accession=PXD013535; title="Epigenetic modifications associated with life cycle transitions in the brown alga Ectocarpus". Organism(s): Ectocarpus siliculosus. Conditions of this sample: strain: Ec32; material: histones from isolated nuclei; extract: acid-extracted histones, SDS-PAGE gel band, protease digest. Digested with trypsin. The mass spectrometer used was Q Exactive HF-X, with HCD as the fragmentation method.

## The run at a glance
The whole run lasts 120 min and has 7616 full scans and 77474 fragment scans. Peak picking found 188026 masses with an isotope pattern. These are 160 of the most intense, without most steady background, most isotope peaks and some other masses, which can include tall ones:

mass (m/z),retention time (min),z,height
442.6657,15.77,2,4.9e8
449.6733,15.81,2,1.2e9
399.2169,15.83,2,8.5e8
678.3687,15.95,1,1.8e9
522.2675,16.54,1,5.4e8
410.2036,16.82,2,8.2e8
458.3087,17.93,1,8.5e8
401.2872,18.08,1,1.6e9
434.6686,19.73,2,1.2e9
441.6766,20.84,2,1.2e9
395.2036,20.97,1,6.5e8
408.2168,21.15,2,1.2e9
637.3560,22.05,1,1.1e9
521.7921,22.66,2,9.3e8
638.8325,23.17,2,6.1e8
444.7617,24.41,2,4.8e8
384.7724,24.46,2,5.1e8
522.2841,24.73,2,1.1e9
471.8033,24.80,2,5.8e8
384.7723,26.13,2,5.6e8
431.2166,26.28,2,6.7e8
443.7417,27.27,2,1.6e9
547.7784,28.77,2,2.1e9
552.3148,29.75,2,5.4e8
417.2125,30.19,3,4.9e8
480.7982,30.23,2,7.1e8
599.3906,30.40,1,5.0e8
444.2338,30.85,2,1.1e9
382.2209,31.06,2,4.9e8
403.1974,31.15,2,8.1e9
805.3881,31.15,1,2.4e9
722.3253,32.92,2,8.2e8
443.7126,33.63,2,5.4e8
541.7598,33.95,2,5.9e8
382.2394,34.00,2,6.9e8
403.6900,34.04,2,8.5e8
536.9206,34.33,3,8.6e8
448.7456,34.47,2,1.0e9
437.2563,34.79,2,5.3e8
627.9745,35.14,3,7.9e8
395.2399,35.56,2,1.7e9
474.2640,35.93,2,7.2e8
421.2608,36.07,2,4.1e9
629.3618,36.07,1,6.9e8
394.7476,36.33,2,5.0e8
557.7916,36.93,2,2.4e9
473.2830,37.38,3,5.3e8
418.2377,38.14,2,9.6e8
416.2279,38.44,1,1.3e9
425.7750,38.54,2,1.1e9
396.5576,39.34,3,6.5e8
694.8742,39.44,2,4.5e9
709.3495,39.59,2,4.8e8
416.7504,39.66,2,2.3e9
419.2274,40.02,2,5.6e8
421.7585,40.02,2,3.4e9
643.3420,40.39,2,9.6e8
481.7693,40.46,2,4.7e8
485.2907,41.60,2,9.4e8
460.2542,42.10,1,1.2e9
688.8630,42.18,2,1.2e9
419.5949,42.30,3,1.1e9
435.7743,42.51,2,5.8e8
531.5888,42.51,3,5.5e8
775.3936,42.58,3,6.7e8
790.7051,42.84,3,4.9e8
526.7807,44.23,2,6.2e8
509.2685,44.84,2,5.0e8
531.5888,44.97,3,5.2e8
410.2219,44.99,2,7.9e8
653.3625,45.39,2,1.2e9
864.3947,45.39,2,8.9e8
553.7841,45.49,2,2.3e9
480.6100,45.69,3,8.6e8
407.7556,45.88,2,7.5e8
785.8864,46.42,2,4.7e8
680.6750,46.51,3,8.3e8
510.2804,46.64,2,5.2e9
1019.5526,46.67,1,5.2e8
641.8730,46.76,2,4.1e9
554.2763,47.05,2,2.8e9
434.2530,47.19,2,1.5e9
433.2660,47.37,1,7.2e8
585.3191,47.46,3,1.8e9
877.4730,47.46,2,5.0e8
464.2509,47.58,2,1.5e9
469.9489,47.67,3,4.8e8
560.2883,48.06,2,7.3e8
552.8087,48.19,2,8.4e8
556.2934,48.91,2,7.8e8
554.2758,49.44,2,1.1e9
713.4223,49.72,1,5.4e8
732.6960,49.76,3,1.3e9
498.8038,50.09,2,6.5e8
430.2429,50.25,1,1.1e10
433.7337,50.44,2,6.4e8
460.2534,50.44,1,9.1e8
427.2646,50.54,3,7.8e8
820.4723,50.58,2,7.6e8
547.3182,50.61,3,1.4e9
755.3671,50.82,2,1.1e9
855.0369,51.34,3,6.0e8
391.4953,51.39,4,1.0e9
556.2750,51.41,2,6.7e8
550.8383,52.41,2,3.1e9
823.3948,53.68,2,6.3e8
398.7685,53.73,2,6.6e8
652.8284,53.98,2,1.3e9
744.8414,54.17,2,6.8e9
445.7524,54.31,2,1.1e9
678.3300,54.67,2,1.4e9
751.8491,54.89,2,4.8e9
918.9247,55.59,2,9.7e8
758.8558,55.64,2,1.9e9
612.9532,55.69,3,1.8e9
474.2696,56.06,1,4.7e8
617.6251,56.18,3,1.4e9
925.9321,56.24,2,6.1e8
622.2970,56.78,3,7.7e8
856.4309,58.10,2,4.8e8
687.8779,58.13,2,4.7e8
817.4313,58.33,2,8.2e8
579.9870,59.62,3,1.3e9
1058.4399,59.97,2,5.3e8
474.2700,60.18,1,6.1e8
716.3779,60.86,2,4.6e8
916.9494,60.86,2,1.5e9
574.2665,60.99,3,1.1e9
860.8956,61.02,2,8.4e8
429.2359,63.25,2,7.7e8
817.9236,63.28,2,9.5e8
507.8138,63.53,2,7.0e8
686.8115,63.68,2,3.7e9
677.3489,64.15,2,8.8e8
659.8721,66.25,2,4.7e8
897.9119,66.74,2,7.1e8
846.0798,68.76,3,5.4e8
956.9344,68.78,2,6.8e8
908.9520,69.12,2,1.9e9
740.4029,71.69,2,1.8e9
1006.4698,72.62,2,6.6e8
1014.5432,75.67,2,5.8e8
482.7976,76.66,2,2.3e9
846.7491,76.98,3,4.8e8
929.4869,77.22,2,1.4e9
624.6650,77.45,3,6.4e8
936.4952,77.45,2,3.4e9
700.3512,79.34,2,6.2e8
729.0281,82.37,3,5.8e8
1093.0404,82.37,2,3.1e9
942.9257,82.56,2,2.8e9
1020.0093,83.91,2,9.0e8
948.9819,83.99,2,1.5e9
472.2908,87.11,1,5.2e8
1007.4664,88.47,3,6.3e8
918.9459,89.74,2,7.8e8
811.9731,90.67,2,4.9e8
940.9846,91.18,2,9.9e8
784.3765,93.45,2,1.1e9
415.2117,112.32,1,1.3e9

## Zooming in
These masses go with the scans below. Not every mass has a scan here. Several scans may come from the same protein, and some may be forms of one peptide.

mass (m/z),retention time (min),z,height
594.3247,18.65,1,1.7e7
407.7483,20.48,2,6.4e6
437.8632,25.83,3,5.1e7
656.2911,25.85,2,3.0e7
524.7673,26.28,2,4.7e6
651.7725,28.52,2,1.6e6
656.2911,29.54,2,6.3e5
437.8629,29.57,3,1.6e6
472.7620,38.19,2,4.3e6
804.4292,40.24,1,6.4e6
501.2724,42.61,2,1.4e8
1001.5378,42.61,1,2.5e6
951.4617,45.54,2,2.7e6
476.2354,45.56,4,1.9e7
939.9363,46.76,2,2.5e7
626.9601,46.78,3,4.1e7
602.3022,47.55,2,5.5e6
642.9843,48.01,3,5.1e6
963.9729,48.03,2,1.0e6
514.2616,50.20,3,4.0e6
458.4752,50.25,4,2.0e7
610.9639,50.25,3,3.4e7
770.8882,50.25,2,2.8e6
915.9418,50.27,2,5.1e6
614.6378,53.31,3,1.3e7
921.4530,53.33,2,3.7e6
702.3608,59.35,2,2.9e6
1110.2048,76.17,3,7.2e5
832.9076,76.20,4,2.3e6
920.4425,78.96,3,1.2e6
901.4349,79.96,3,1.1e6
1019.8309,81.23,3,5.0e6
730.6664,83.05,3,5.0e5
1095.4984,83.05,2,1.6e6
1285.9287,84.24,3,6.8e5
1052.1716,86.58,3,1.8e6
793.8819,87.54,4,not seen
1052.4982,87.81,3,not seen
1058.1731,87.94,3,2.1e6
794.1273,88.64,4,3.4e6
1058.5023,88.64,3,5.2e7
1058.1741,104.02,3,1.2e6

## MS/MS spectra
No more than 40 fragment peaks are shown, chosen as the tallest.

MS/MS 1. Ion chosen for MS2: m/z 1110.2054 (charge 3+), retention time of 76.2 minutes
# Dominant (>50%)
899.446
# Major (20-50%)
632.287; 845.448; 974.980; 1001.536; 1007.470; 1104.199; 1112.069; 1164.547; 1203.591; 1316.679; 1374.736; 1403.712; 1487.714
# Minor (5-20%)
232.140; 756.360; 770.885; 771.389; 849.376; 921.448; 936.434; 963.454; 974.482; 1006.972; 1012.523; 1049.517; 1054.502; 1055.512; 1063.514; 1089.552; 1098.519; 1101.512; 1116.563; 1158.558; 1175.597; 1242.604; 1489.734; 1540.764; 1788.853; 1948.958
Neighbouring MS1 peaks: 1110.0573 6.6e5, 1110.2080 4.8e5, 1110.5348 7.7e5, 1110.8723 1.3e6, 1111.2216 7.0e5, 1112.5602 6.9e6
Proposed sequence: RDALNGEGPTFTIDVSDHSLSDGVGSLNLEGR (prob. 90%)
Fragment assignments:
y_2 232.140
b_7 756.360
y_15²⁺ 770.885
y_7-NH3 771.389
y_8 845.448
y_18²⁺ 921.448
b_18²⁺ 963.454
y_10 1001.536
b_19²⁺ 1006.972
b_19²⁺ 13C 1007.470
b_20-H2O²⁺ 1054.502
b_20²⁺ 1063.514
b_21-NH3²⁺ 1098.519
precursor-H2O³⁺ 1104.199
y_11 1116.563
b_11 1158.558
b_22²⁺ 1164.547
y_12 1203.591
b_24²⁺ 1242.604
y_13 1316.679
y_14 1403.712
b_14 1487.714
y_15 1540.764
b_17 1788.853

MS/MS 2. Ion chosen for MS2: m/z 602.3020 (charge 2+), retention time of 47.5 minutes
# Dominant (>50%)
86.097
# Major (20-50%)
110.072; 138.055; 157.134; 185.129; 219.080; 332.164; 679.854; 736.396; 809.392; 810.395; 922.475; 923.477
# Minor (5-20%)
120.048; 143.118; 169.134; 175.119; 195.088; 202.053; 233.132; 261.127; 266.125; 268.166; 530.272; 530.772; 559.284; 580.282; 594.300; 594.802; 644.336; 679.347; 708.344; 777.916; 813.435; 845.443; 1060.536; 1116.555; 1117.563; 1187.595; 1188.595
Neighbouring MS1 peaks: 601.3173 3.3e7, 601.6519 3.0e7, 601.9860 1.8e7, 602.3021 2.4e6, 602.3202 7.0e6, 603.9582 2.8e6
Proposed sequence: SDGVGSLNLEGR (prob. 50%); or another sequence or form (prob. 50%)
Fragment assignments:
Imm-L/I 86.097
y_1 175.119
y_8 845.443
y_11 1116.555

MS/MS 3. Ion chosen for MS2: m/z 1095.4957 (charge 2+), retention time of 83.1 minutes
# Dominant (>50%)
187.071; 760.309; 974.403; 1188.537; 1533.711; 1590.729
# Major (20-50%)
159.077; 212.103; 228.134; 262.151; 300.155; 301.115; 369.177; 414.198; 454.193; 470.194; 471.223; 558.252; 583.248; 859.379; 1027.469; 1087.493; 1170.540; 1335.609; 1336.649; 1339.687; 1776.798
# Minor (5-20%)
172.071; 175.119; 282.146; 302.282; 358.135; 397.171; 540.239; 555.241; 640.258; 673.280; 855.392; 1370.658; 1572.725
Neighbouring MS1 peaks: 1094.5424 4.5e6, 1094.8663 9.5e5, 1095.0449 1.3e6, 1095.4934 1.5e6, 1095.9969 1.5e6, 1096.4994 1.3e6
Proposed sequence: DALNGEGPTFTIDVSDHSLSD (prob. 99%)
Fragment assignments:
a_2 159.077
int(NG) 172.071
b_2 187.071
int(LN) 228.134
b_3-H2O 282.146
b_3 300.155
int(NGE) 301.115
int(NGEG) 358.135
b_4-NH3 397.171
b_4 414.198
b_5-NH3 454.193
b_5 471.223
y_5-H2O 540.239
y_5 558.252
b_7-NH3 640.258
y_6 673.280
y_7 760.309
b_9 855.392
y_8 859.379
y_9 974.403
y_10 1087.493
y_11 1188.537
y_12 1335.609
y_14 1533.711
y_15-H2O 1572.725
y_15 1590.729
y_17 1776.798

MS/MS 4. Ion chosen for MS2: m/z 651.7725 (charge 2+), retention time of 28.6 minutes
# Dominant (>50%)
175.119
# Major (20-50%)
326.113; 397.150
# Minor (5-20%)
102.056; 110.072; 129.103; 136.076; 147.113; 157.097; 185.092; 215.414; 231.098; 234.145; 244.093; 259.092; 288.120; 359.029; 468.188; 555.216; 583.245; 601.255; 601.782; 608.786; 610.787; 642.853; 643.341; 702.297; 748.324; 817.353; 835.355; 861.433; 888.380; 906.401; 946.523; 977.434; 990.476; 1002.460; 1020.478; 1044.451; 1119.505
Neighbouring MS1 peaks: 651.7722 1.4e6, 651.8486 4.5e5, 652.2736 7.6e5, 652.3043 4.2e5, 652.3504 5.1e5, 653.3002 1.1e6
Proposed sequence: EEADRFSAAC[+47.9847]R (prob. 90%)
Fragment assignments:
a_1 102.056
y_1 175.119
a_2 231.098
b_2 259.092
y_2 326.113
y_3 397.150
y_4 468.188
y_5 555.216
b_5-H2O 583.245
b_5 601.255
b_6 748.324
b_7-H2O 817.353
b_7 835.355
b_8-H2O 888.380
b_8 906.401
b_9 977.434
y_9 1044.451

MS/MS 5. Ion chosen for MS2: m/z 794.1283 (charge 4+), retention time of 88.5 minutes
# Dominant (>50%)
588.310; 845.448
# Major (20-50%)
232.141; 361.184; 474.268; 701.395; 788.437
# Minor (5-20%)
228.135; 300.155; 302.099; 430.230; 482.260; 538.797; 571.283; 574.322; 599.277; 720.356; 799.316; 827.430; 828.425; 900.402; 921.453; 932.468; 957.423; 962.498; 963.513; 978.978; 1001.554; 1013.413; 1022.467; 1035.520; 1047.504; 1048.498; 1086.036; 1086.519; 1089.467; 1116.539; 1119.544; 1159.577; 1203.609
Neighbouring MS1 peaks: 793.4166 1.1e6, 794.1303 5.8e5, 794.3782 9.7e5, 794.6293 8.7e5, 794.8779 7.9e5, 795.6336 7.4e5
Against scan 1, this peptide measures about 155.11 Da lighter. Shared peaks include that scan's y_2, y_8, y_10, y_12 and y_18²⁺.
Proposed sequence: DALN[+0.9840]GEGPTFTIDVSDHSLSDGVGSLNLEGR (prob. 85%); or another sequence or form (prob. 15%)
Fragment assignments:
int(LN) 228.135
y_2 232.141
b_3 300.155
int(N[+0.9840]GE) 302.099
y_3 361.184
y_4 474.268
y_5-NH3 571.283
y_5 588.310
y_6 701.395
y_7 788.437
y_8-H2O 827.430
y_8-NH3 828.425
y_8 845.448
y_18²⁺ 921.453
y_19²⁺ 978.978
y_10 1001.554
y_20²⁺ 1035.520
y_21²⁺ 1086.036
y_22²⁺ 1159.577
y_12 1203.609

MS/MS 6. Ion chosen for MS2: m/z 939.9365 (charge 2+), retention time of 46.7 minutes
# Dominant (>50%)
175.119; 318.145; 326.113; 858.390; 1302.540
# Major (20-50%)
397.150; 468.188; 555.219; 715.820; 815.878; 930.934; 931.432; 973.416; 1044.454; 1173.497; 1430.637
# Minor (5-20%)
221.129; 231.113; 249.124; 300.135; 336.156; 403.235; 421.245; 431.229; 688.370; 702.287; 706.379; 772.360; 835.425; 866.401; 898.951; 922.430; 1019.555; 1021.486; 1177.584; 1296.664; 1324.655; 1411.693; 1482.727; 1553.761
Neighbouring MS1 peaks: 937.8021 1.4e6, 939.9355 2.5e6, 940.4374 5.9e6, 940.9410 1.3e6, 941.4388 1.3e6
Against scan 4, the neutral mass is about 576.33 Da heavier. Shared peaks include that scan's y_1, y_2, y_3, y_4, y_5 and y_9. Shifted by that mass: that scan's b_2 to 835.425 (b_7 here), b_5 to 1177.584 (b_10 here), b_6 to 1324.655 (b_11 here), b_7 to 1411.693 (b_12 here), b_8 to 1482.727 (b_13 here).
Proposed sequence: FTSIKEEADRFSAAC[+47.9847]R (prob. 90%)
Fragment assignments:
y_1 175.119
a_2 221.129
b_2-H2O 231.113
b_2 249.124
b_3-H2O 318.145
y_2 326.113
b_3 336.156
y_3 397.150
b_4-H2O 431.229
y_4 468.188
y_5 555.219
b_6-H2O 688.370
y_6 702.287
b_6 706.379
y_12²⁺ 715.820
y_13²⁺ 772.360
y_14²⁺ 815.878
b_7 835.425
y_7 858.390
y_15²⁺ 866.401
precursor-H2O²⁺ 930.934
precursor-NH3²⁺ 931.432
y_8 973.416
b_9 1021.486
y_9 1044.454
y_10 1173.497
b_10 1177.584
a_11 1296.664
y_11 1302.540
b_11 1324.655
b_12 1411.693
y_12 1430.637
b_13 1482.727
b_14 1553.761

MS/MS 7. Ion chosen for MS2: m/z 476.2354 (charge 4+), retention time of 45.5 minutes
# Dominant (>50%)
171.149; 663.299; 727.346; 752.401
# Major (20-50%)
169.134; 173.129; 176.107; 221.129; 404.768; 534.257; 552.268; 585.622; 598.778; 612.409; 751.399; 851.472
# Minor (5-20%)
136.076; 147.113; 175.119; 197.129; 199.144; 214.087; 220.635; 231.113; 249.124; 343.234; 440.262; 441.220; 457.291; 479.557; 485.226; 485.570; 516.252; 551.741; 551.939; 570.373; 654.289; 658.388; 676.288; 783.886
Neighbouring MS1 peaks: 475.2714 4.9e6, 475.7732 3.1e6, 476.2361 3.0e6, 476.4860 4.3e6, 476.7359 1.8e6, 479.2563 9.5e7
Against scan 6, this peptide measures about 23.05 Da heavier. The peaks in common include that scan's b_2 and y_1. Moved by the same mass, divided by the ion's charge: scan 6's y_12²⁺ to 727.346, y_13²⁺ to 783.886.
Proposed sequence: FTSIKEEADRFSAAC[+71.0371]R (prob. 65%); or another sequence or form (prob. 35%)
Fragment assignments:
y_1 175.119
a_2 221.129
b_2-H2O 231.113
b_2 249.124
y_7²⁺ 441.220
y_9²⁺ 534.257
y_14³⁺ 551.939
y_15³⁺ 585.622
y_10²⁺ 598.778
y_11-H2O²⁺ 654.289
y_11²⁺ 663.299
y_12²⁺ 727.346
y_13²⁺ 783.886

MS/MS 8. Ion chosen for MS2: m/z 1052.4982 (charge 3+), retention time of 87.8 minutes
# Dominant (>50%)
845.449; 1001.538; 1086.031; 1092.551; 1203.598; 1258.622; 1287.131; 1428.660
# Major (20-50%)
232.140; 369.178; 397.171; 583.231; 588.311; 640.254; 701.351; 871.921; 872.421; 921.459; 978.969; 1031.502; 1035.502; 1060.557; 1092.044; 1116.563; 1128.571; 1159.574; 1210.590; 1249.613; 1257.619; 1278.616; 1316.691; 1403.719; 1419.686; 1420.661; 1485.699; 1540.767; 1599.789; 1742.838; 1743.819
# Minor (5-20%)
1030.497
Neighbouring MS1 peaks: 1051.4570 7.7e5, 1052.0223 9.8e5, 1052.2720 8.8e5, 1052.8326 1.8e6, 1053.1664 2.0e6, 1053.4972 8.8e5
Against scan 5, this peptide measures about 18.01 Da lighter. Recurring here: scan 5's y_8, y_10, y_12, y_18²⁺, y_19²⁺, y_20²⁺, y_21²⁺ and y_22²⁺.
Proposed sequence: DALN[-17.0265]GEGPTFTIDVSDHSLSDGVGSLNLEGR (prob. 70%); or another sequence or form (prob. 30%)
Fragment assignments:
y_2 232.140
a_4 369.178
b_4 397.171
b_6 583.231
y_5 588.311
b_7 640.254
y_8 845.449
y_17²⁺ 871.921
y_17²⁺ 13C 872.421
y_18²⁺ 921.459
y_19²⁺ 978.969
y_10 1001.538
y_20²⁺ 1035.502
y_21²⁺ 1086.031
y_11 1116.563
y_22²⁺ 1159.574
y_12 1203.598
y_24-H2O²⁺ 1249.613
y_24²⁺ 1258.622
y_25-NH3²⁺ 1278.616
y_25²⁺ 1287.131
y_13 1316.691
y_14 1403.719
y_28-H2O²⁺ 1419.686
y_28²⁺ 1428.660
y_15 1540.767
y_17 1742.838

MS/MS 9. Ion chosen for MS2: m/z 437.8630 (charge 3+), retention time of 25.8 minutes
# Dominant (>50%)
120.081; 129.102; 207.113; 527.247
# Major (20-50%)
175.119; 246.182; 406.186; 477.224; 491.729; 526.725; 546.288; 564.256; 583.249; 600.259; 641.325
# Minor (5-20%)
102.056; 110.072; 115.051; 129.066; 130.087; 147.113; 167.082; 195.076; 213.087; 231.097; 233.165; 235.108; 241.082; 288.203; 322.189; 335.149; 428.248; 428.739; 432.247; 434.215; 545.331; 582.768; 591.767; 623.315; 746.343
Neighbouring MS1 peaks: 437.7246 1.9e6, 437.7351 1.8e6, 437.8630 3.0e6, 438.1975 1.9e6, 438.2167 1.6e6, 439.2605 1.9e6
Relative to scan 4, this peptide measures about 9.04 Da heavier. Recurring here: scan 4's y_1. Shifted by that mass: scan 4's y_2 to 335.149, y_3 to 406.186, y_4 to 477.224, y_5 to 564.256.
Proposed sequence: EEADRFSAAC[+57.0215]R (prob. 99%)
Fragment assignments:
a_1 102.056
Imm-F 120.081
y_1 175.119
int(FS-CO) 207.113
a_2 231.097
int(FS) 235.108
b_2-H2O 241.082
y_2 335.149
y_3 406.186
y_7²⁺ 434.215
y_4 477.224
y_8²⁺ 491.729
y_9²⁺ 527.247
y_5 564.256
y_10-H2O²⁺ 582.768
b_5-H2O 583.249
y_10²⁺ 591.767

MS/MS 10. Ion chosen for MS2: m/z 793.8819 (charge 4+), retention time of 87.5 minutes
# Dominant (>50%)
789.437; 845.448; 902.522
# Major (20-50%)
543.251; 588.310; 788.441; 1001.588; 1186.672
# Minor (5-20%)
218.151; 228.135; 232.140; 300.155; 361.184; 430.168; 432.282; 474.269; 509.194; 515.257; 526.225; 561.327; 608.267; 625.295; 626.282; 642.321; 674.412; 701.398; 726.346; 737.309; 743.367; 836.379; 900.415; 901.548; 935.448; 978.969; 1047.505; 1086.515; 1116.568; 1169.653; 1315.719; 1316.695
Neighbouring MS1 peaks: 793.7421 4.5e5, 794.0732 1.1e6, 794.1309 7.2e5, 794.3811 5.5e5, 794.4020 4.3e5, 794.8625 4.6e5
Relative to scan 5, the neutral mass is about 0.99 Da lighter. The peaks in common include that scan's y_2, y_3, y_4, y_5, y_6, y_7, y_8 and y_19²⁺.
Proposed sequence: DALNGEGPTFTIDVSDHSLSDGVGSLNLEGR (prob. 90%)
Fragment assignments:
y_2 232.140
b_3 300.155
y_3 361.184
y_4 474.269
y_5 588.310
y_6 701.398
b_8-NH3 737.309
y_7 788.441
y_8 845.448
y_19²⁺ 978.969
y_11 1116.568
y_13 1316.695

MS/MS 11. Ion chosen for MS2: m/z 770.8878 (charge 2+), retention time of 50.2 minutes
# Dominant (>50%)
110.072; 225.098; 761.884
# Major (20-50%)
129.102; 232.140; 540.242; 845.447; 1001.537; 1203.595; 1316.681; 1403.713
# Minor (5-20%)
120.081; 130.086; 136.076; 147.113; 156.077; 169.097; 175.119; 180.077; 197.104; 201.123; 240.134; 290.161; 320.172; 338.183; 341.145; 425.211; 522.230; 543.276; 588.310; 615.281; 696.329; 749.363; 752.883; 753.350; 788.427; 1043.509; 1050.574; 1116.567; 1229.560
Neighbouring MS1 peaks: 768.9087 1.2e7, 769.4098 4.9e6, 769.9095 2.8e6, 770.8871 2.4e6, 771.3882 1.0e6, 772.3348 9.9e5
Against scan 10, this peptide measures about 1631.74 Da lighter. The peaks in common include that scan's y_2, y_5, y_7, y_8, y_11 and y_13.
Proposed sequence: HSLSDGVGSLNLEGR (prob. 99%)
Fragment assignments:
Imm-H 110.072
y_1 175.119
a_2 197.104
int(SL) 201.123
b_2 225.098
y_2 232.140
b_3-H2O 320.172
b_3 338.183
b_4 425.211
b_5-H2O 522.230
b_5 540.242
y_5 588.310
b_7 696.329
b_8 753.350
precursor-H2O²⁺ 761.884
y_7 788.427
y_8 845.447
y_10 1001.537
y_11 1116.567
y_12 1203.595
y_13 1316.681
y_14 1403.713

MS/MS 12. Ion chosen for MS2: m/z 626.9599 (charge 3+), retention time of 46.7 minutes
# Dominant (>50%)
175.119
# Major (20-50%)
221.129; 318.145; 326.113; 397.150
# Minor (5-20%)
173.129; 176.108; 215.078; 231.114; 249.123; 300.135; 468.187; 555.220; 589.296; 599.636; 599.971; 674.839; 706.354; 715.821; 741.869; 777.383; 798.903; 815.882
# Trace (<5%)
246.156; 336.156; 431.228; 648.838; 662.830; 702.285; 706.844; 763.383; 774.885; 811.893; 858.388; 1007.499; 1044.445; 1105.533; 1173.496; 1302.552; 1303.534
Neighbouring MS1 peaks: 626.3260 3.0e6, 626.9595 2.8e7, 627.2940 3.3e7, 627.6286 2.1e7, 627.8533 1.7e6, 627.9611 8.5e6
The same neutral mass as scan 6, at another charge and at about the same time. The peaks in common include that scan's y_4, y_5, y_6, y_7, y_9, y_10, y_12²⁺ and y_14²⁺.
Proposed sequence: FTSIKEEADRFSAAC[+47.9847]R (prob. 90%)
Fragment assignments:
y_1 175.119
a_2 221.129
b_2-H2O 231.114
b_2 249.123
b_3-H2O 318.145
y_2 326.113
b_3 336.156
y_3 397.150
b_4-H2O 431.228
y_4 468.187
y_5 555.220
b_10²⁺ 589.296
b_11²⁺ 662.830
y_6 702.285
y_12²⁺ 715.821
b_13²⁺ 741.869
b_14²⁺ 777.383
y_14²⁺ 815.882
y_7 858.388
y_9 1044.445
y_10 1173.496

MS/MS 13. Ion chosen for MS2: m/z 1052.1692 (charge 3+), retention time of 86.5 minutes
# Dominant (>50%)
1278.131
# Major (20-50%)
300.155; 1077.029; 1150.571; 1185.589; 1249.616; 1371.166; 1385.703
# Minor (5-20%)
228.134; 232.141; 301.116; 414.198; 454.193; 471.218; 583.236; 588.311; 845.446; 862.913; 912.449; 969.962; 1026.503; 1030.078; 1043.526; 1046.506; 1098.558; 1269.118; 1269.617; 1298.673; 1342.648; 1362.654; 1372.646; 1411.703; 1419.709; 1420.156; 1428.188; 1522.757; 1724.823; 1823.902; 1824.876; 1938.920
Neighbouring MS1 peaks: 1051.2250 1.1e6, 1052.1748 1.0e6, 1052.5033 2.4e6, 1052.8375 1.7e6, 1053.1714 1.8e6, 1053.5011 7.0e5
Compared with scan 10, this peptide measures about 18.01 Da lighter. Recurring here: scan 10's b_3, y_2, y_5 and y_8. Shifted by that mass, divided by the ion's charge: scan 10's y_11 to 1098.558, y_13 to 1298.673, y_19²⁺ to 969.962.
Proposed sequence: DALNGEGPTFTIDVSDHSLSD[-18.0106]GVGSLNLEGR (prob. 85%); or another sequence or form (prob. 15%)
Fragment assignments:
int(LN) 228.134
y_2 232.141
b_3 300.155
int(NGE) 301.116
b_4 414.198
b_5-NH3 454.193
b_5 471.218
b_6-NH3 583.236
y_5 588.311
y_8 845.446
y_17²⁺ 862.913
y_18²⁺ 912.449
y_19²⁺ 969.962
y_20²⁺ 1026.503
precursor-NH3³⁺ 1046.506
y_21²⁺ 1077.029
y_11 1098.558
y_22²⁺ 1150.571
y_12 1185.589
y_24²⁺ 1249.616
y_25-H2O²⁺ 1269.118
y_25-NH3²⁺ 1269.617
y_25²⁺ 1278.131
y_13 1298.673
y_26²⁺ 1342.648
y_27-NH3²⁺ 1362.654
y_27²⁺ 1371.166
y_14 1385.703
y_28²⁺ 1428.188
y_15 1522.757
y_17 1724.823
y_18 1823.902
y_19 1938.920

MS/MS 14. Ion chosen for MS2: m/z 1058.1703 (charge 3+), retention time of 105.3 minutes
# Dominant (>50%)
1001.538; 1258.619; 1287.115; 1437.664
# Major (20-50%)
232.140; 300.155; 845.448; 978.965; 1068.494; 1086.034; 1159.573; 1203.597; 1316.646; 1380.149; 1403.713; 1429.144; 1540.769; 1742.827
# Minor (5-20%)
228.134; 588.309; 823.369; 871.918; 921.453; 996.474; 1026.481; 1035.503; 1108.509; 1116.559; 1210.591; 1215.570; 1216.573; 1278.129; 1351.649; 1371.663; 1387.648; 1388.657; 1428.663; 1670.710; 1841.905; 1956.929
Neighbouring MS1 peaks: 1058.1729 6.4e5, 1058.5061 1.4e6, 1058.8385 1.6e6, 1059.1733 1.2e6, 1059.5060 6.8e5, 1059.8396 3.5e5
The same neutral mass as scan 10, in a different charge state, but 18 min later. Shared peaks include that scan's b_3, y_2, y_5, y_8, y_11 and y_19²⁺.
Proposed sequence: DALNGEGPTFTIDVSDHSLSDGVGSLNLEGR (prob. 99%)
Fragment assignments:
int(LN) 228.134
y_2 232.140
b_3 300.155
y_5 588.309
y_8 845.448
y_17²⁺ 871.918
y_18²⁺ 921.453
y_19²⁺ 978.965
y_10 1001.538
y_20²⁺ 1035.503
y_21²⁺ 1086.034
y_11 1116.559
y_22²⁺ 1159.573
y_12 1203.597
b_12 1216.573
y_24²⁺ 1258.619
y_25-H2O²⁺ 1278.129
y_25²⁺ 1287.115
y_26²⁺ 1351.649
y_27²⁺ 1380.149
y_14 1403.713
y_28-NH3²⁺ 1428.663
y_15 1540.769
y_17 1742.827
y_18 1841.905
y_19 1956.929

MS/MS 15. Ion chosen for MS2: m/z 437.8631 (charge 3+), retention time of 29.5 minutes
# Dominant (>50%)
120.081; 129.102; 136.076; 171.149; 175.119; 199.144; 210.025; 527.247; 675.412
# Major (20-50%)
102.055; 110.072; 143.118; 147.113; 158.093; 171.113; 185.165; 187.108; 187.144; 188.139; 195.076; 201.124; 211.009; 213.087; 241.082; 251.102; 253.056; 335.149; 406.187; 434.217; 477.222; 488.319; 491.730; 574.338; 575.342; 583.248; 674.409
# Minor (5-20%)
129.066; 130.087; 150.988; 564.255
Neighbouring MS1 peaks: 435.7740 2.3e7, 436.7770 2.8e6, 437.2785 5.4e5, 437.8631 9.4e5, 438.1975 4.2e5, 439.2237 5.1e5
Same precursor as scan 9, but 4 min later. The peaks in common include that scan's y_1, y_2, y_3, y_4, y_5, y_7²⁺, y_8²⁺ and y_9²⁺.
Proposed sequence: EEADRFSAAC[+57.0215]R (prob. 99%)
Fragment assignments:
a_1 102.055
Imm-F 120.081
y_1-NH3 158.093
y_1 175.119
b_2-H2O 241.082
y_2 335.149
y_3 406.187
y_7²⁺ 434.217
y_4 477.222
y_8²⁺ 491.730
y_9²⁺ 527.247
y_5 564.255
b_5-H2O 583.248

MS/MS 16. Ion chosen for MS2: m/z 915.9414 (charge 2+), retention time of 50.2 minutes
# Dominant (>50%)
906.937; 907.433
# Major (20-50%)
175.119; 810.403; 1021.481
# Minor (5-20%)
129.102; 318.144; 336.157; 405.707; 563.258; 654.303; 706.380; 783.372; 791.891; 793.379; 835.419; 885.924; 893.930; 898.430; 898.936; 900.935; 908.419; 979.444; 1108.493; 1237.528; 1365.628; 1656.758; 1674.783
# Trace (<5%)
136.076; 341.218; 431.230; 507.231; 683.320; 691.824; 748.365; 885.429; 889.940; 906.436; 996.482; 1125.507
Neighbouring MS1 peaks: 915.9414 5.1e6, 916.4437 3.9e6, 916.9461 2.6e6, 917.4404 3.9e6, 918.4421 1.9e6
Relative to scan 12, this peptide measures about 47.99 Da lighter. Recurring here: scan 12's b_3 and y_1. Moved by the same mass, divided by the ion's charge: scan 12's y_5 to 507.231, y_6 to 654.303, y_7 to 810.403, y_10 to 1125.507, y_12²⁺ to 691.824.
Proposed sequence: FTSIKEEADRFSAACR (prob. 99%)
Fragment assignments:
y_1 175.119
b_3-H2O 318.144
b_3 336.157
b_4-H2O 431.230
y_5 507.231
y_10²⁺ 563.258
y_6 654.303
y_12-NH3²⁺ 683.320
y_12²⁺ 691.824
b_6 706.380
y_13²⁺ 748.365
y_14-NH3²⁺ 783.372
y_14²⁺ 791.891
y_7-NH3 793.379
y_7 810.403
b_7 835.419
precursor-H2O²⁺ 906.937
precursor-NH3²⁺ 907.433
y_8-NH3 908.419
y_9-NH3 979.444
y_9 996.482
b_9 1021.481
y_10-NH3 1108.493
y_10 1125.507
y_11-NH3 1237.528
y_12-NH3 1365.628
b_15 1656.758

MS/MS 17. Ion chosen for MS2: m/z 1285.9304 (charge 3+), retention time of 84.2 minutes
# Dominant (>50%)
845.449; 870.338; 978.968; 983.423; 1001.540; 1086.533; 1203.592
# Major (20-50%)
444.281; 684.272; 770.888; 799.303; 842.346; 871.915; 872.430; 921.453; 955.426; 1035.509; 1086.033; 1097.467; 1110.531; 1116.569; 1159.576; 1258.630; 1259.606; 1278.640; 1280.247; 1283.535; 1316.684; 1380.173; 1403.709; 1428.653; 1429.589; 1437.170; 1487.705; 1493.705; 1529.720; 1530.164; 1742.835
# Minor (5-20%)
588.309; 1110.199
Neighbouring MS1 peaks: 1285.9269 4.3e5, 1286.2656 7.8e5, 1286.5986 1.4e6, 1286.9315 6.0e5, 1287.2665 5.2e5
Relative to scan 1, this peptide measures about 527.17 Da heavier. Recurring here: that scan's y_8, y_10, y_11, y_12, y_13, y_14, y_15²⁺ and y_18²⁺. Shifted by that mass: scan 1's b_7 to 1283.535 (b_12 here).
Proposed sequence: FSAAC[+47.9847]RDALNGEGPTFTIDVSDHSLSDGVGSLNLEGR (prob. 80%); or another sequence or form (prob. 20%)
Fragment assignments:
y_5 588.309
b_6 684.272
y_15²⁺ 770.888
b_7 799.303
a_8 842.346
y_8 845.449
b_8 870.338
y_17²⁺ 871.915
y_18²⁺ 921.453
a_9 955.426
y_19²⁺ 978.968
b_9 983.423
y_10 1001.540
y_20²⁺ 1035.509
y_21²⁺ 1086.033
y_21²⁺ 13C 1086.533
b_10 1097.467
y_11 1116.569
y_22²⁺ 1159.576
y_12 1203.592
y_24²⁺ 1258.630
precursor-NH3³⁺ 1280.247
b_12 1283.535
y_13 1316.684
y_27²⁺ 1380.173
y_14 1403.709
y_28-NH3²⁺ 1428.653
y_28²⁺ 1437.170
y_29²⁺ 1493.705
y_17 1742.835

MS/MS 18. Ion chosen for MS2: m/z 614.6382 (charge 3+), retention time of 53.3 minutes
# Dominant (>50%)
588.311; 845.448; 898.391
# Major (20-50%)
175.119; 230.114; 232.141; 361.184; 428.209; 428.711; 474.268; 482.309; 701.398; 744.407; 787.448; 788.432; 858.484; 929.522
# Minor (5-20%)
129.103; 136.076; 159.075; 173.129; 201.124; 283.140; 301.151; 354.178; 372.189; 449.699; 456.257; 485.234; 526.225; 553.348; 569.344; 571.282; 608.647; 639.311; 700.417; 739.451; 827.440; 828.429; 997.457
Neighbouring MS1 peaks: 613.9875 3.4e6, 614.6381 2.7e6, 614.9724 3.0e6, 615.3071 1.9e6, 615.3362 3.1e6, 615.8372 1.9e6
Compared with scan 11, the neutral mass is about 301.13 Da heavier. Recurring here: that scan's y_1, y_2, y_5, y_7 and y_8. Moved by the same mass: scan 11's b_2 to 526.225 (b_5 here), b_3 to 639.311 (b_6 here), b_7 to 997.457 (b_10 here).
Proposed sequence: VSDHSLSDGVGSLNLEGR (prob. 99%)
Fragment assignments:
int(SL-CO) 173.129
y_1 175.119
int(SL) 201.124
y_2 232.141
int(GVGS) 301.151
y_3 361.184
int(GSLN) 372.189
b_9²⁺ 449.699
y_4-H2O 456.257
y_4 474.268
b_5 526.225
y_5-NH3 571.282
y_5 588.311
b_6 639.311
y_6 701.398
y_7 788.432
y_8-H2O 827.440
y_8-NH3 828.429
y_8 845.448
b_9 898.391
b_10 997.457

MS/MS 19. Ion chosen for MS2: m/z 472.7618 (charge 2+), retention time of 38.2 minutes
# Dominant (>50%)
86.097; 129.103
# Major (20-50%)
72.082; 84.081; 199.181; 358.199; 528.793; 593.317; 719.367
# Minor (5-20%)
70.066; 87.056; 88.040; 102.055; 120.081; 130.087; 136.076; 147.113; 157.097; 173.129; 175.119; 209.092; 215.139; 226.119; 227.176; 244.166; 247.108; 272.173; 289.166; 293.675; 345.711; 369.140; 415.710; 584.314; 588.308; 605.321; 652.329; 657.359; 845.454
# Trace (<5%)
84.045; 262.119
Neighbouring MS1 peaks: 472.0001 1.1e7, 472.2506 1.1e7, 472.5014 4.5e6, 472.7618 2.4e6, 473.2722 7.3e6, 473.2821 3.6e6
Compared with scan 11, the neutral mass is about 596.25 Da lighter. The peaks in common include scan 11's y_1, y_5 and y_8. Moved by the same mass: that scan's b_8 to 157.097 (b_2 here).
Proposed sequence: VGSLNLEGR (prob. 50%); or another sequence or form (prob. 50%)
Fragment assignments:
Imm-V 72.082
Imm-E-H2O 84.045
Imm-L/I 86.097
Imm-N 87.056
Imm-E 102.055
a_2 129.103
b_2 157.097
y_1 175.119
b_3-H2O 226.119
y_5 588.308
y_8 845.454

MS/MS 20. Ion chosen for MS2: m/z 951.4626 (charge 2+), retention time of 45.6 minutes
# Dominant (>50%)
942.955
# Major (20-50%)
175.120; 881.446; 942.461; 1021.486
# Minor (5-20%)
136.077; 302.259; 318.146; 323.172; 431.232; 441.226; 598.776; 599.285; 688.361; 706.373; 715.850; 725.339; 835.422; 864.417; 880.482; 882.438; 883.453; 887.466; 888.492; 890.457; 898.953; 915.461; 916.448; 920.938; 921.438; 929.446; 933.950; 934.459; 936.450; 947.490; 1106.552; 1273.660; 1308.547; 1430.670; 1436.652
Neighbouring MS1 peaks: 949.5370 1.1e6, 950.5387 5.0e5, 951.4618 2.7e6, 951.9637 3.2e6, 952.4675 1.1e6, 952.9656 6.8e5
Proposed sequence: FTSIKEEADRFSAAC[+71.0371]R (prob. 35%); or another sequence or form (prob. 65%)
Fragment assignments:
y_1 175.120
b_3-H2O 318.146
b_4-H2O 431.232
y_10²⁺ 598.776
b_6-H2O 688.361
b_6 706.373
y_6 725.339
b_7 835.422
b_15²⁺ 864.417
y_7 881.446
precursor-H2O²⁺ 942.461
precursor-NH3²⁺ 942.955
b_9 1021.486
y_11-NH3 1308.547
y_12-NH3 1436.652

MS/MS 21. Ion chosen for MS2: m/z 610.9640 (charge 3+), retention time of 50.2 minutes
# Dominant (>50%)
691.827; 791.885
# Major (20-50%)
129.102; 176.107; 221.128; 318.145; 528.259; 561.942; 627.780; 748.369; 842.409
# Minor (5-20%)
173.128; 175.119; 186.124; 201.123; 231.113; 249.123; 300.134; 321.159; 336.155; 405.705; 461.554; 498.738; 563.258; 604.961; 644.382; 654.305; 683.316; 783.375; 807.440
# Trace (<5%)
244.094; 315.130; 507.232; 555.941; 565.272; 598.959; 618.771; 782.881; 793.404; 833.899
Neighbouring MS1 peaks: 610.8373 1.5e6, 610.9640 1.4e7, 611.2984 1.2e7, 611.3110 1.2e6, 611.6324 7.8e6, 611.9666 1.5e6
The same neutral mass as scan 16, at another charge and at about the same time. The peaks in common include scan 16's b_3, y_1, y_5, y_6, y_10²⁺, y_12²⁺, y_13²⁺ and y_14²⁺.
Proposed sequence: FTSIKEEADRFSAACR (prob. 99%)
Fragment assignments:
int(SI-CO) 173.128
y_1 175.119
int(SI) 201.123
a_2 221.128
b_2-H2O 231.113
b_2 249.123
b_3-H2O 318.145
b_3 336.155
y_7²⁺ 405.705
y_9²⁺ 498.738
y_5 507.232
y_14³⁺ 528.259
y_15³⁺ 561.942
y_10²⁺ 563.258
precursor-H2O³⁺ 604.961
y_11-H2O²⁺ 618.771
y_11²⁺ 627.780
y_6 654.305
y_12-NH3²⁺ 683.316
y_12²⁺ 691.827
y_13²⁺ 748.369
y_14-H2O²⁺ 782.881
y_14-NH3²⁺ 783.375
y_14²⁺ 791.885
y_15-NH3²⁺ 833.899
y_15²⁺ 842.409

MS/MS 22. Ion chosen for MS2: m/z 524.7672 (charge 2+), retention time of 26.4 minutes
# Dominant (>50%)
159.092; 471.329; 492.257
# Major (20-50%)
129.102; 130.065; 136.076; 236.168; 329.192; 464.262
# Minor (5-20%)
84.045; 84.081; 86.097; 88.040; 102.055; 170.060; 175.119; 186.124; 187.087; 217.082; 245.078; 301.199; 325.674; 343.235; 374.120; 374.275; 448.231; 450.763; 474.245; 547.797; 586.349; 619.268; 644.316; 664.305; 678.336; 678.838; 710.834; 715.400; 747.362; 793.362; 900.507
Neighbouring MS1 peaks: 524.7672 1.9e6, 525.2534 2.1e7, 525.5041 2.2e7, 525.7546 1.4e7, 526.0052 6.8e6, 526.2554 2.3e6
Proposed sequence: TSIKEEADR (prob. 80%); or another sequence or form (prob. 20%)
Fragment assignments:
Imm-E-H2O 84.045
Imm-K-NH3 84.081
Imm-L/I 86.097
Imm-D 88.040
Imm-E 102.055
y_1 175.119
y_8²⁺ 474.245
y_5 619.268
y_6 747.362

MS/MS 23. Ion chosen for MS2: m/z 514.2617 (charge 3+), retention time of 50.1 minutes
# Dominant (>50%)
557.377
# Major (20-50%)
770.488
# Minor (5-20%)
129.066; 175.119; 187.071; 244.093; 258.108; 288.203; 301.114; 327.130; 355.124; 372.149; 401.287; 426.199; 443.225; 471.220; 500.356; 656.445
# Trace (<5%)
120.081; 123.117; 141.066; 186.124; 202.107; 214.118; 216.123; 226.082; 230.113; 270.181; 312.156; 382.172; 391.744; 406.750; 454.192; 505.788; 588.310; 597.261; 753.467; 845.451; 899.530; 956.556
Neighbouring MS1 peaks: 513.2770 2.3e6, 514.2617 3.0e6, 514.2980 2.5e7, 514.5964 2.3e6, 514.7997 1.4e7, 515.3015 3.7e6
The same neutral mass as scan 11, in a different charge state and at about the same time. Recurring here: scan 11's y_1, y_5 and y_8.
Proposed sequence: HSLSDGVGSLNLEGR (prob. 65%); or another sequence or form (prob. 35%)
Fragment assignments:
y_1 175.119
y_5 588.310
b_6 597.261
y_8 845.451

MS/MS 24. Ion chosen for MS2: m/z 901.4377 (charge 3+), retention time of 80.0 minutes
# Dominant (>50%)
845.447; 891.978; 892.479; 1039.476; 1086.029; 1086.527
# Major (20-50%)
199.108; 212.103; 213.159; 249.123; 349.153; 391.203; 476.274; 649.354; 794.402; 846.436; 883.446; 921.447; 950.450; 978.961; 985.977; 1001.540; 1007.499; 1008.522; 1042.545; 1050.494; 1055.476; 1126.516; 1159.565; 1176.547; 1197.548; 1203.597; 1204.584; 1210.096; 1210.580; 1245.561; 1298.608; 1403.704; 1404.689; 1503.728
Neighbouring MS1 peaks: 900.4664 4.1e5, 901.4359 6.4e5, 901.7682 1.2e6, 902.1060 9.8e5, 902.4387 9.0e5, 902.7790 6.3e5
Against scan 14, this peptide measures about 470.20 Da lighter. The peaks in common include that scan's y_8, y_10, y_12, y_14, y_18²⁺, y_19²⁺, y_21²⁺ and y_22²⁺.
Proposed sequence: EGPTFTIDVSDHSLSDGVGSLNLEGR (prob. 90%)
Fragment assignments:
y_8 845.447
y_18²⁺ 921.447
y_19²⁺ 978.961
y_10 1001.540
y_21²⁺ 1086.029
y_21²⁺ 13C 1086.527
y_22²⁺ 1159.565
y_12 1203.597
y_23²⁺ 1210.096
y_14 1403.704

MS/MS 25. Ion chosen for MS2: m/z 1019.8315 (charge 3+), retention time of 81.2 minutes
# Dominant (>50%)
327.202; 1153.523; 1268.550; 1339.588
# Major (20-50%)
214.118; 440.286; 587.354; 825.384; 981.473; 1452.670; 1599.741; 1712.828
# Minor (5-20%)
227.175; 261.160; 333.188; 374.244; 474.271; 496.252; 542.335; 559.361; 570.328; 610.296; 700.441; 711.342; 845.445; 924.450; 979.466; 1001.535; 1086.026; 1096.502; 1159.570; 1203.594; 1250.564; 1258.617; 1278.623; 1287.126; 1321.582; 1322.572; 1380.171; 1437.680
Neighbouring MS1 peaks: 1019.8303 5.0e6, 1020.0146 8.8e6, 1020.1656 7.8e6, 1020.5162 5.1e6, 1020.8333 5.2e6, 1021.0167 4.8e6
Relative to scan 14, the neutral mass is about 115.02 Da lighter. Shared peaks include that scan's y_8, y_10, y_12, y_21²⁺, y_22²⁺, y_24²⁺, y_25²⁺ and y_27²⁺.
Proposed sequence: ALNGEGPTFTIDVSDHSLSDGVGSLNLEGR (prob. 90%)
Fragment assignments:
y_4 474.271
y_8 845.445
y_10 1001.535
y_21²⁺ 1086.026
y_22²⁺ 1159.570
y_12 1203.594
y_24²⁺ 1258.617
y_25-NH3²⁺ 1278.623
y_25²⁺ 1287.126
y_27²⁺ 1380.171

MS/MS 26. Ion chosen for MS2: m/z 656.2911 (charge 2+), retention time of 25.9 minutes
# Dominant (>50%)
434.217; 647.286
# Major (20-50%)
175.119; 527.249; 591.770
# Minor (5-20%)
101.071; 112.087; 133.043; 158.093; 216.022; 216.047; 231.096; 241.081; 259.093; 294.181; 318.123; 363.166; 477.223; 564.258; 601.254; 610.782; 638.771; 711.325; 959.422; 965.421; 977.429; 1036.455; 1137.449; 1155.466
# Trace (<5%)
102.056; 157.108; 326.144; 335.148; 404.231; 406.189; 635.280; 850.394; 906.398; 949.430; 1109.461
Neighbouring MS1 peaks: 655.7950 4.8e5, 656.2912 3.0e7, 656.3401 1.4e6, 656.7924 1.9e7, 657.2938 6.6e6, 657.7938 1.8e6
The same neutral mass as scan 15, at another charge, but 4 min earlier. Shared peaks include scan 15's y_1, y_2, y_3, y_4, y_5, y_7²⁺ and y_9²⁺.
Proposed sequence: EEADRFSAAC[+57.0215]R (prob. 99%)
Fragment assignments:
a_1 102.056
Imm-R-NH3 112.087
Imm-C(cam) 133.043
y_1-H2O 157.108
y_1-NH3 158.093
y_1 175.119
a_2 231.096
b_2-H2O 241.081
b_2 259.093
y_2-NH3 318.123
y_2 335.148
y_3 406.189
y_7²⁺ 434.217
y_4 477.223
y_9²⁺ 527.249
y_5 564.258
y_10²⁺ 591.770
b_5 601.254
precursor-H2O²⁺ 647.286
y_6 711.325
y_7-NH3 850.394
b_8 906.398
b_9-H2O 959.422
y_8-NH3 965.421
b_9 977.429
y_9-NH3 1036.455
b_10 1137.449

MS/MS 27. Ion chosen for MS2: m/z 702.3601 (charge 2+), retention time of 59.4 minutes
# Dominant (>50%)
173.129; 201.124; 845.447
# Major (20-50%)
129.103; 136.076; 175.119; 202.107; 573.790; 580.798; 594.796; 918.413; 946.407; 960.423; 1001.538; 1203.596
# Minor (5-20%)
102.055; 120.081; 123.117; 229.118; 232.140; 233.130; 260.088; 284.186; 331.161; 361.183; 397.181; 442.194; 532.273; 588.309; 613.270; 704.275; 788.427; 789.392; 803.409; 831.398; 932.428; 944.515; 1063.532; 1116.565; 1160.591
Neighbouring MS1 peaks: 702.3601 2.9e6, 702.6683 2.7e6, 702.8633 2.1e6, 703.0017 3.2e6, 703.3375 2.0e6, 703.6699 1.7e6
Compared with scan 11, the neutral mass is about 137.06 Da lighter. Shared peaks include that scan's y_1, y_2, y_5, y_7, y_8, y_10, y_11 and y_12. Moved by the same mass: scan 11's b_3 to 201.124 (b_2 here).
Proposed sequence: SLSDGVGSLNLEGR (prob. 99%)
Fragment assignments:
Imm-E 102.055
a_2 173.129
y_1 175.119
b_2 201.124
y_2 232.140
int(SDG) 260.088
y_3 361.183
b_5-H2O 442.194
y_5 588.309
y_7 788.427
y_8 845.447
y_9 944.515
y_10 1001.538
y_11 1116.565
y_12 1203.596

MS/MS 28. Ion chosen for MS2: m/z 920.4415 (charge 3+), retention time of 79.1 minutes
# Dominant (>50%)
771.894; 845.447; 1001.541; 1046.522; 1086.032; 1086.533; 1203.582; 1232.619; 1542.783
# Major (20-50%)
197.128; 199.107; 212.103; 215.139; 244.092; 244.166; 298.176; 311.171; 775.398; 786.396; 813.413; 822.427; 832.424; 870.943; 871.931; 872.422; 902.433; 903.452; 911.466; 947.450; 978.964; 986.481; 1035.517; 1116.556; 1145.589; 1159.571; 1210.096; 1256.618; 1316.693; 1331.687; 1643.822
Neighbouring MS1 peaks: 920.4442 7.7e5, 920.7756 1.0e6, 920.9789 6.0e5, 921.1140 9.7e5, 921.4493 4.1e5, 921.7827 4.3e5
Against scan 24, the neutral mass is about 57.01 Da heavier. Recurring here: that scan's y_8, y_10, y_12, y_19²⁺, y_21²⁺, y_22²⁺ and y_23²⁺.
Proposed sequence: GEGPTFTIDVSDHSLSDGVGSLNLEGR (prob. 90%)
Fragment assignments:
b_3 244.092
y_8 845.447
y_17²⁺ 871.931
y_19²⁺ 978.964
y_10 1001.541
y_20²⁺ 1035.517
y_21²⁺ 1086.032
y_21²⁺ 13C 1086.533
y_11 1116.556
y_22²⁺ 1159.571
y_12 1203.582
y_23²⁺ 1210.096
y_13 1316.693

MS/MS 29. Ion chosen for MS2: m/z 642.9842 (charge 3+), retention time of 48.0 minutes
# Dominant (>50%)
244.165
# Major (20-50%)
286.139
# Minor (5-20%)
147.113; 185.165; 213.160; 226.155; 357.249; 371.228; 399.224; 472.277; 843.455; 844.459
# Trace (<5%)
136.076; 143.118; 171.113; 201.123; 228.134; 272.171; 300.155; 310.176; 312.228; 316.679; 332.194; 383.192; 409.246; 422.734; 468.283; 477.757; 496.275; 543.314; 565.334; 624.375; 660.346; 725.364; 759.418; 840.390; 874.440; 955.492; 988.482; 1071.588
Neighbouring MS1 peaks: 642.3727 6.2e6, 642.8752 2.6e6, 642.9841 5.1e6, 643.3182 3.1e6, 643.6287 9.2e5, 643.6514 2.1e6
Proposed sequence: FQREVVDNVDC[+57.0215]GVVYK (prob. 90%)
Fragment assignments:
Imm-Y 136.076
y_1 147.113
y_2 310.176
y_3 409.246
y_5 565.334
b_5 660.346
y_6 725.364
b_6 759.418
y_7 840.390
b_7 874.440
b_8 988.482

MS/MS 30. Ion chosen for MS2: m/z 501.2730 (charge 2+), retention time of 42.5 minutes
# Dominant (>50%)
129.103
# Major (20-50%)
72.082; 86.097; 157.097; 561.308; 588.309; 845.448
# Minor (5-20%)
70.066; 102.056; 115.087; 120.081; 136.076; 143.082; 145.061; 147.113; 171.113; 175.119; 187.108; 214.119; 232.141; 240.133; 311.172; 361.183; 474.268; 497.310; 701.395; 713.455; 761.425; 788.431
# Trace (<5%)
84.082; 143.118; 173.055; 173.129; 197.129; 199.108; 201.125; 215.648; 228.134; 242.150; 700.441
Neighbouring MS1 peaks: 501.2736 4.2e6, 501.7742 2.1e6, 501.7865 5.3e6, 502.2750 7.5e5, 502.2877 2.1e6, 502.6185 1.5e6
Relative to scan 27, this peptide measures about 402.17 Da lighter. Recurring here: scan 27's y_1, y_2, y_3, y_5, y_7 and y_8.
Proposed sequence: GVGSLNLEGR (prob. 99%)
Fragment assignments:
Imm-V 72.082
Imm-L/I 86.097
Imm-E 102.056
a_2 129.103
int(GS) 145.061
b_2 157.097
int(SL-CO) 173.129
y_1 175.119
int(SL) 201.125
b_3 214.119
int(LN) 228.134
y_2 232.141
y_3 361.183
y_4 474.268
y_5 588.309
y_6 701.395
y_7 788.431
y_8 845.448

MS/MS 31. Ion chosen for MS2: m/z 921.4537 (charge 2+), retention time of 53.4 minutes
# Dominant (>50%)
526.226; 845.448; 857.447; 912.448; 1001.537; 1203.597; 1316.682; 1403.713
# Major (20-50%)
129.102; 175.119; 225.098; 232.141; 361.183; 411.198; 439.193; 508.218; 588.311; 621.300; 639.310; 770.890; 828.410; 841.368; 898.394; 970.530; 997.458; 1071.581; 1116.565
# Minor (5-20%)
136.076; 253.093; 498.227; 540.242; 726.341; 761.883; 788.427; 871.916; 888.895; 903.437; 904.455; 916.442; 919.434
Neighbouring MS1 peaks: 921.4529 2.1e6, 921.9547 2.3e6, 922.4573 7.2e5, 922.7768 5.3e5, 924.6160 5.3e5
Same neutral mass as scan 18, in a different charge state and at about the same time. The peaks in common include that scan's b_9, b_10, y_1, y_2, y_3, y_5, y_7 and y_8.
Proposed sequence: VSDHSLSDGVGSLNLEGR (prob. 99%)
Fragment assignments:
y_1 175.119
int(HS) 225.098
y_2 232.141
int(DH) 253.093
y_3 361.183
a_4 411.198
b_4 439.193
a_5 498.227
b_5-H2O 508.218
b_5 526.226
y_5 588.311
b_6-H2O 621.300
b_6 639.310
b_7 726.341
y_15-H2O²⁺ 761.883
y_15²⁺ 770.890
y_7 788.427
y_16²⁺ 828.410
b_8 841.368
y_8 845.448
y_17²⁺ 871.916
b_9 898.394
precursor-H2O²⁺ 912.448
b_10 997.458
y_10 1001.537
y_11 1116.565
y_12 1203.597
y_13 1316.682
y_14 1403.713

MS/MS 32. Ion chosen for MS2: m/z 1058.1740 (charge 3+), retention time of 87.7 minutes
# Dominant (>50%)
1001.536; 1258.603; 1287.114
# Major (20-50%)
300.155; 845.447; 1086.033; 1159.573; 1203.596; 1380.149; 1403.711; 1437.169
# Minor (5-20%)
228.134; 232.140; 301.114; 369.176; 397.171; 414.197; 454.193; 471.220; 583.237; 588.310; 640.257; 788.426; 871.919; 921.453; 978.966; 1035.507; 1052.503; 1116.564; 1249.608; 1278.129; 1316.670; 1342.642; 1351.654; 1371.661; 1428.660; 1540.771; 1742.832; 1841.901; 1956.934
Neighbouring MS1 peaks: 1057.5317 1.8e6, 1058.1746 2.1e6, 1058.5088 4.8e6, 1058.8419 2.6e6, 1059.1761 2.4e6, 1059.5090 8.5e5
The same neutral mass as scan 10, in a different charge state and at about the same time. The peaks in common include that scan's b_3, y_2, y_5, y_7, y_8, y_11, y_13 and y_19²⁺.
Proposed sequence: DALNGEGPTFTIDVSDHSLSDGVGSLNLEGR (prob. 99%)
Fragment assignments:
int(LN) 228.134
y_2 232.140
b_3 300.155
int(NGE) 301.114
b_4-NH3 397.171
b_4 414.197
b_5-NH3 454.193
b_5 471.220
b_6-NH3 583.237
y_5 588.310
b_7-NH3 640.257
y_7 788.426
y_8 845.447
y_17²⁺ 871.919
y_18²⁺ 921.453
y_19²⁺ 978.966
y_10 1001.536
y_20²⁺ 1035.507
precursor-NH3³⁺ 1052.503
y_21²⁺ 1086.033
y_11 1116.564
y_22²⁺ 1159.573
y_12 1203.596
y_24-H2O²⁺ 1249.608
y_25-H2O²⁺ 1278.129
y_13 1316.670
y_26-H2O²⁺ 1342.642
y_26²⁺ 1351.654
y_27²⁺ 1380.149
y_14 1403.711
y_28-NH3²⁺ 1428.660
y_28²⁺ 1437.169
y_15 1540.771
y_17 1742.832
y_18 1841.901
y_19 1956.934

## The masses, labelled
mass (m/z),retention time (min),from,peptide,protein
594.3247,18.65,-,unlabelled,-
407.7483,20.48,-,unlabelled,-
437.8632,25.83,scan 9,EEADRFSAAC[+57.0215]R,Adhesin domain-containing protein (D8LJ91)
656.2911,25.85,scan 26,EEADRFSAAC[+57.0215]R,Adhesin domain-containing protein (D8LJ91)
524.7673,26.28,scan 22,TSIKEEADR (uncertain),"Adhesin domain-containing protein (D8LJ91), if the peptide is right"
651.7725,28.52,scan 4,EEADRFSAAC[+47.9847]R,Adhesin domain-containing protein (D8LJ91)
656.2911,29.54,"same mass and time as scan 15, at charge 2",EEADRFSAAC[+57.0215]R,Adhesin domain-containing protein (D8LJ91)
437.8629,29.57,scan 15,EEADRFSAAC[+57.0215]R,Adhesin domain-containing protein (D8LJ91)
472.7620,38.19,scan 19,VGSLNLEGR (uncertain),"Adhesin domain-containing protein (D8LJ91), if the peptide is right"
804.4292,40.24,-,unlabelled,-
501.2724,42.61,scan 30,GVGSLNLEGR,Adhesin domain-containing protein (D8LJ91)
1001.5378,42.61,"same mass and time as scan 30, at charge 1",GVGSLNLEGR,Adhesin domain-containing protein (D8LJ91)
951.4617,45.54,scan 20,FTSIKEEADRFSAAC[+71.0371]R (only a guess),"Adhesin domain-containing protein (D8LJ91), if the peptide is right"
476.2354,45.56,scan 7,FTSIKEEADRFSAAC[+71.0371]R (uncertain),"Adhesin domain-containing protein (D8LJ91), if the peptide is right"
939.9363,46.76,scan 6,FTSIKEEADRFSAAC[+47.9847]R,Adhesin domain-containing protein (D8LJ91)
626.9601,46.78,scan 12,FTSIKEEADRFSAAC[+47.9847]R,Adhesin domain-containing protein (D8LJ91)
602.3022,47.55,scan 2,SDGVGSLNLEGR (only a guess),"Adhesin domain-containing protein (D8LJ91), if the peptide is right"
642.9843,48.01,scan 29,FQREVVDNVDC[+57.0215]GVVYK,Adhesin domain-containing protein (D8LJ91)
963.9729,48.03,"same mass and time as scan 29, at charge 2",FQREVVDNVDC[+57.0215]GVVYK,Adhesin domain-containing protein (D8LJ91)
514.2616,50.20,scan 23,HSLSDGVGSLNLEGR (uncertain),"Adhesin domain-containing protein (D8LJ91), if the peptide is right"
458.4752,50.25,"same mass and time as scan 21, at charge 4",FTSIKEEADRFSAACR,Adhesin domain-containing protein (D8LJ91)
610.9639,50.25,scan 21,FTSIKEEADRFSAACR,Adhesin domain-containing protein (D8LJ91)
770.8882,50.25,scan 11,HSLSDGVGSLNLEGR,Adhesin domain-containing protein (D8LJ91)
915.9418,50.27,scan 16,FTSIKEEADRFSAACR,Adhesin domain-containing protein (D8LJ91)
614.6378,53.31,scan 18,VSDHSLSDGVGSLNLEGR,Adhesin domain-containing protein (D8LJ91)
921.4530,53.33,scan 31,VSDHSLSDGVGSLNLEGR,Adhesin domain-containing protein (D8LJ91)
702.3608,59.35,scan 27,SLSDGVGSLNLEGR,Adhesin domain-containing protein (D8LJ91)
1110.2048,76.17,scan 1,RDALNGEGPTFTIDVSDHSLSDGVGSLNLEGR,Adhesin domain-containing protein (D8LJ91)
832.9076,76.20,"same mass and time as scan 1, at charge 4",RDALNGEGPTFTIDVSDHSLSDGVGSLNLEGR,Adhesin domain-containing protein (D8LJ91)
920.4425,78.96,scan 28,GEGPTFTIDVSDHSLSDGVGSLNLEGR,Adhesin domain-containing protein (D8LJ91)
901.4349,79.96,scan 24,EGPTFTIDVSDHSLSDGVGSLNLEGR,Adhesin domain-containing protein (D8LJ91)
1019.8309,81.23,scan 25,ALNGEGPTFTIDVSDHSLSDGVGSLNLEGR,Adhesin domain-containing protein (D8LJ91)
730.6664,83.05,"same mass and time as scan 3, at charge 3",DALNGEGPTFTIDVSDHSLSD,Adhesin domain-containing protein (D8LJ91)
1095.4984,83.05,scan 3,DALNGEGPTFTIDVSDHSLSD,Adhesin domain-containing protein (D8LJ91)
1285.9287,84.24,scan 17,FSAAC[+47.9847]RDALNGEGPTFTIDVSDHSLSDGVGSLNLEGR (uncertain),"Adhesin domain-containing protein (D8LJ91), if the peptide is right"
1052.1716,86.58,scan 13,DALNGEGPTFTIDVSDHSLSD[-18.0106]GVGSLNLEGR,Adhesin domain-containing protein (D8LJ91)
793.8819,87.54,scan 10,DALNGEGPTFTIDVSDHSLSDGVGSLNLEGR,Adhesin domain-containing protein (D8LJ91)
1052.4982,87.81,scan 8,DALN[-17.0265]GEGPTFTIDVSDHSLSDGVGSLNLEGR (uncertain),"Adhesin domain-containing protein (D8LJ91), if the peptide is right"
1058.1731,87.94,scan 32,DALNGEGPTFTIDVSDHSLSDGVGSLNLEGR,Adhesin domain-containing protein (D8LJ91)
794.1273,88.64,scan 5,DALN[+0.9840]GEGPTFTIDVSDHSLSDGVGSLNLEGR,Adhesin domain-containing protein (D8LJ91)
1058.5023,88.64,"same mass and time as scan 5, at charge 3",DALN[+0.9840]GEGPTFTIDVSDHSLSDGVGSLNLEGR,Adhesin domain-containing protein (D8LJ91)
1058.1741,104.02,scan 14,DALNGEGPTFTIDVSDHSLSDGVGSLNLEGR,Adhesin domain-containing protein (D8LJ91)

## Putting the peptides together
- Scans 1, 3, 4, 5, 6, 9, 10, 11, 12, 13, 14, 15, 16, 18, 21, 24, 25, 26, 27, 28, 29, 30, 31 and 32: 13 peptides of Adhesin domain-containing protein (Esi_0024_0144, D8LJ91). These scans cover residues 31-93 of its 292 residues. Scans 2, 7, 8, 17, 19, 20, 22 and 23 may belong here too.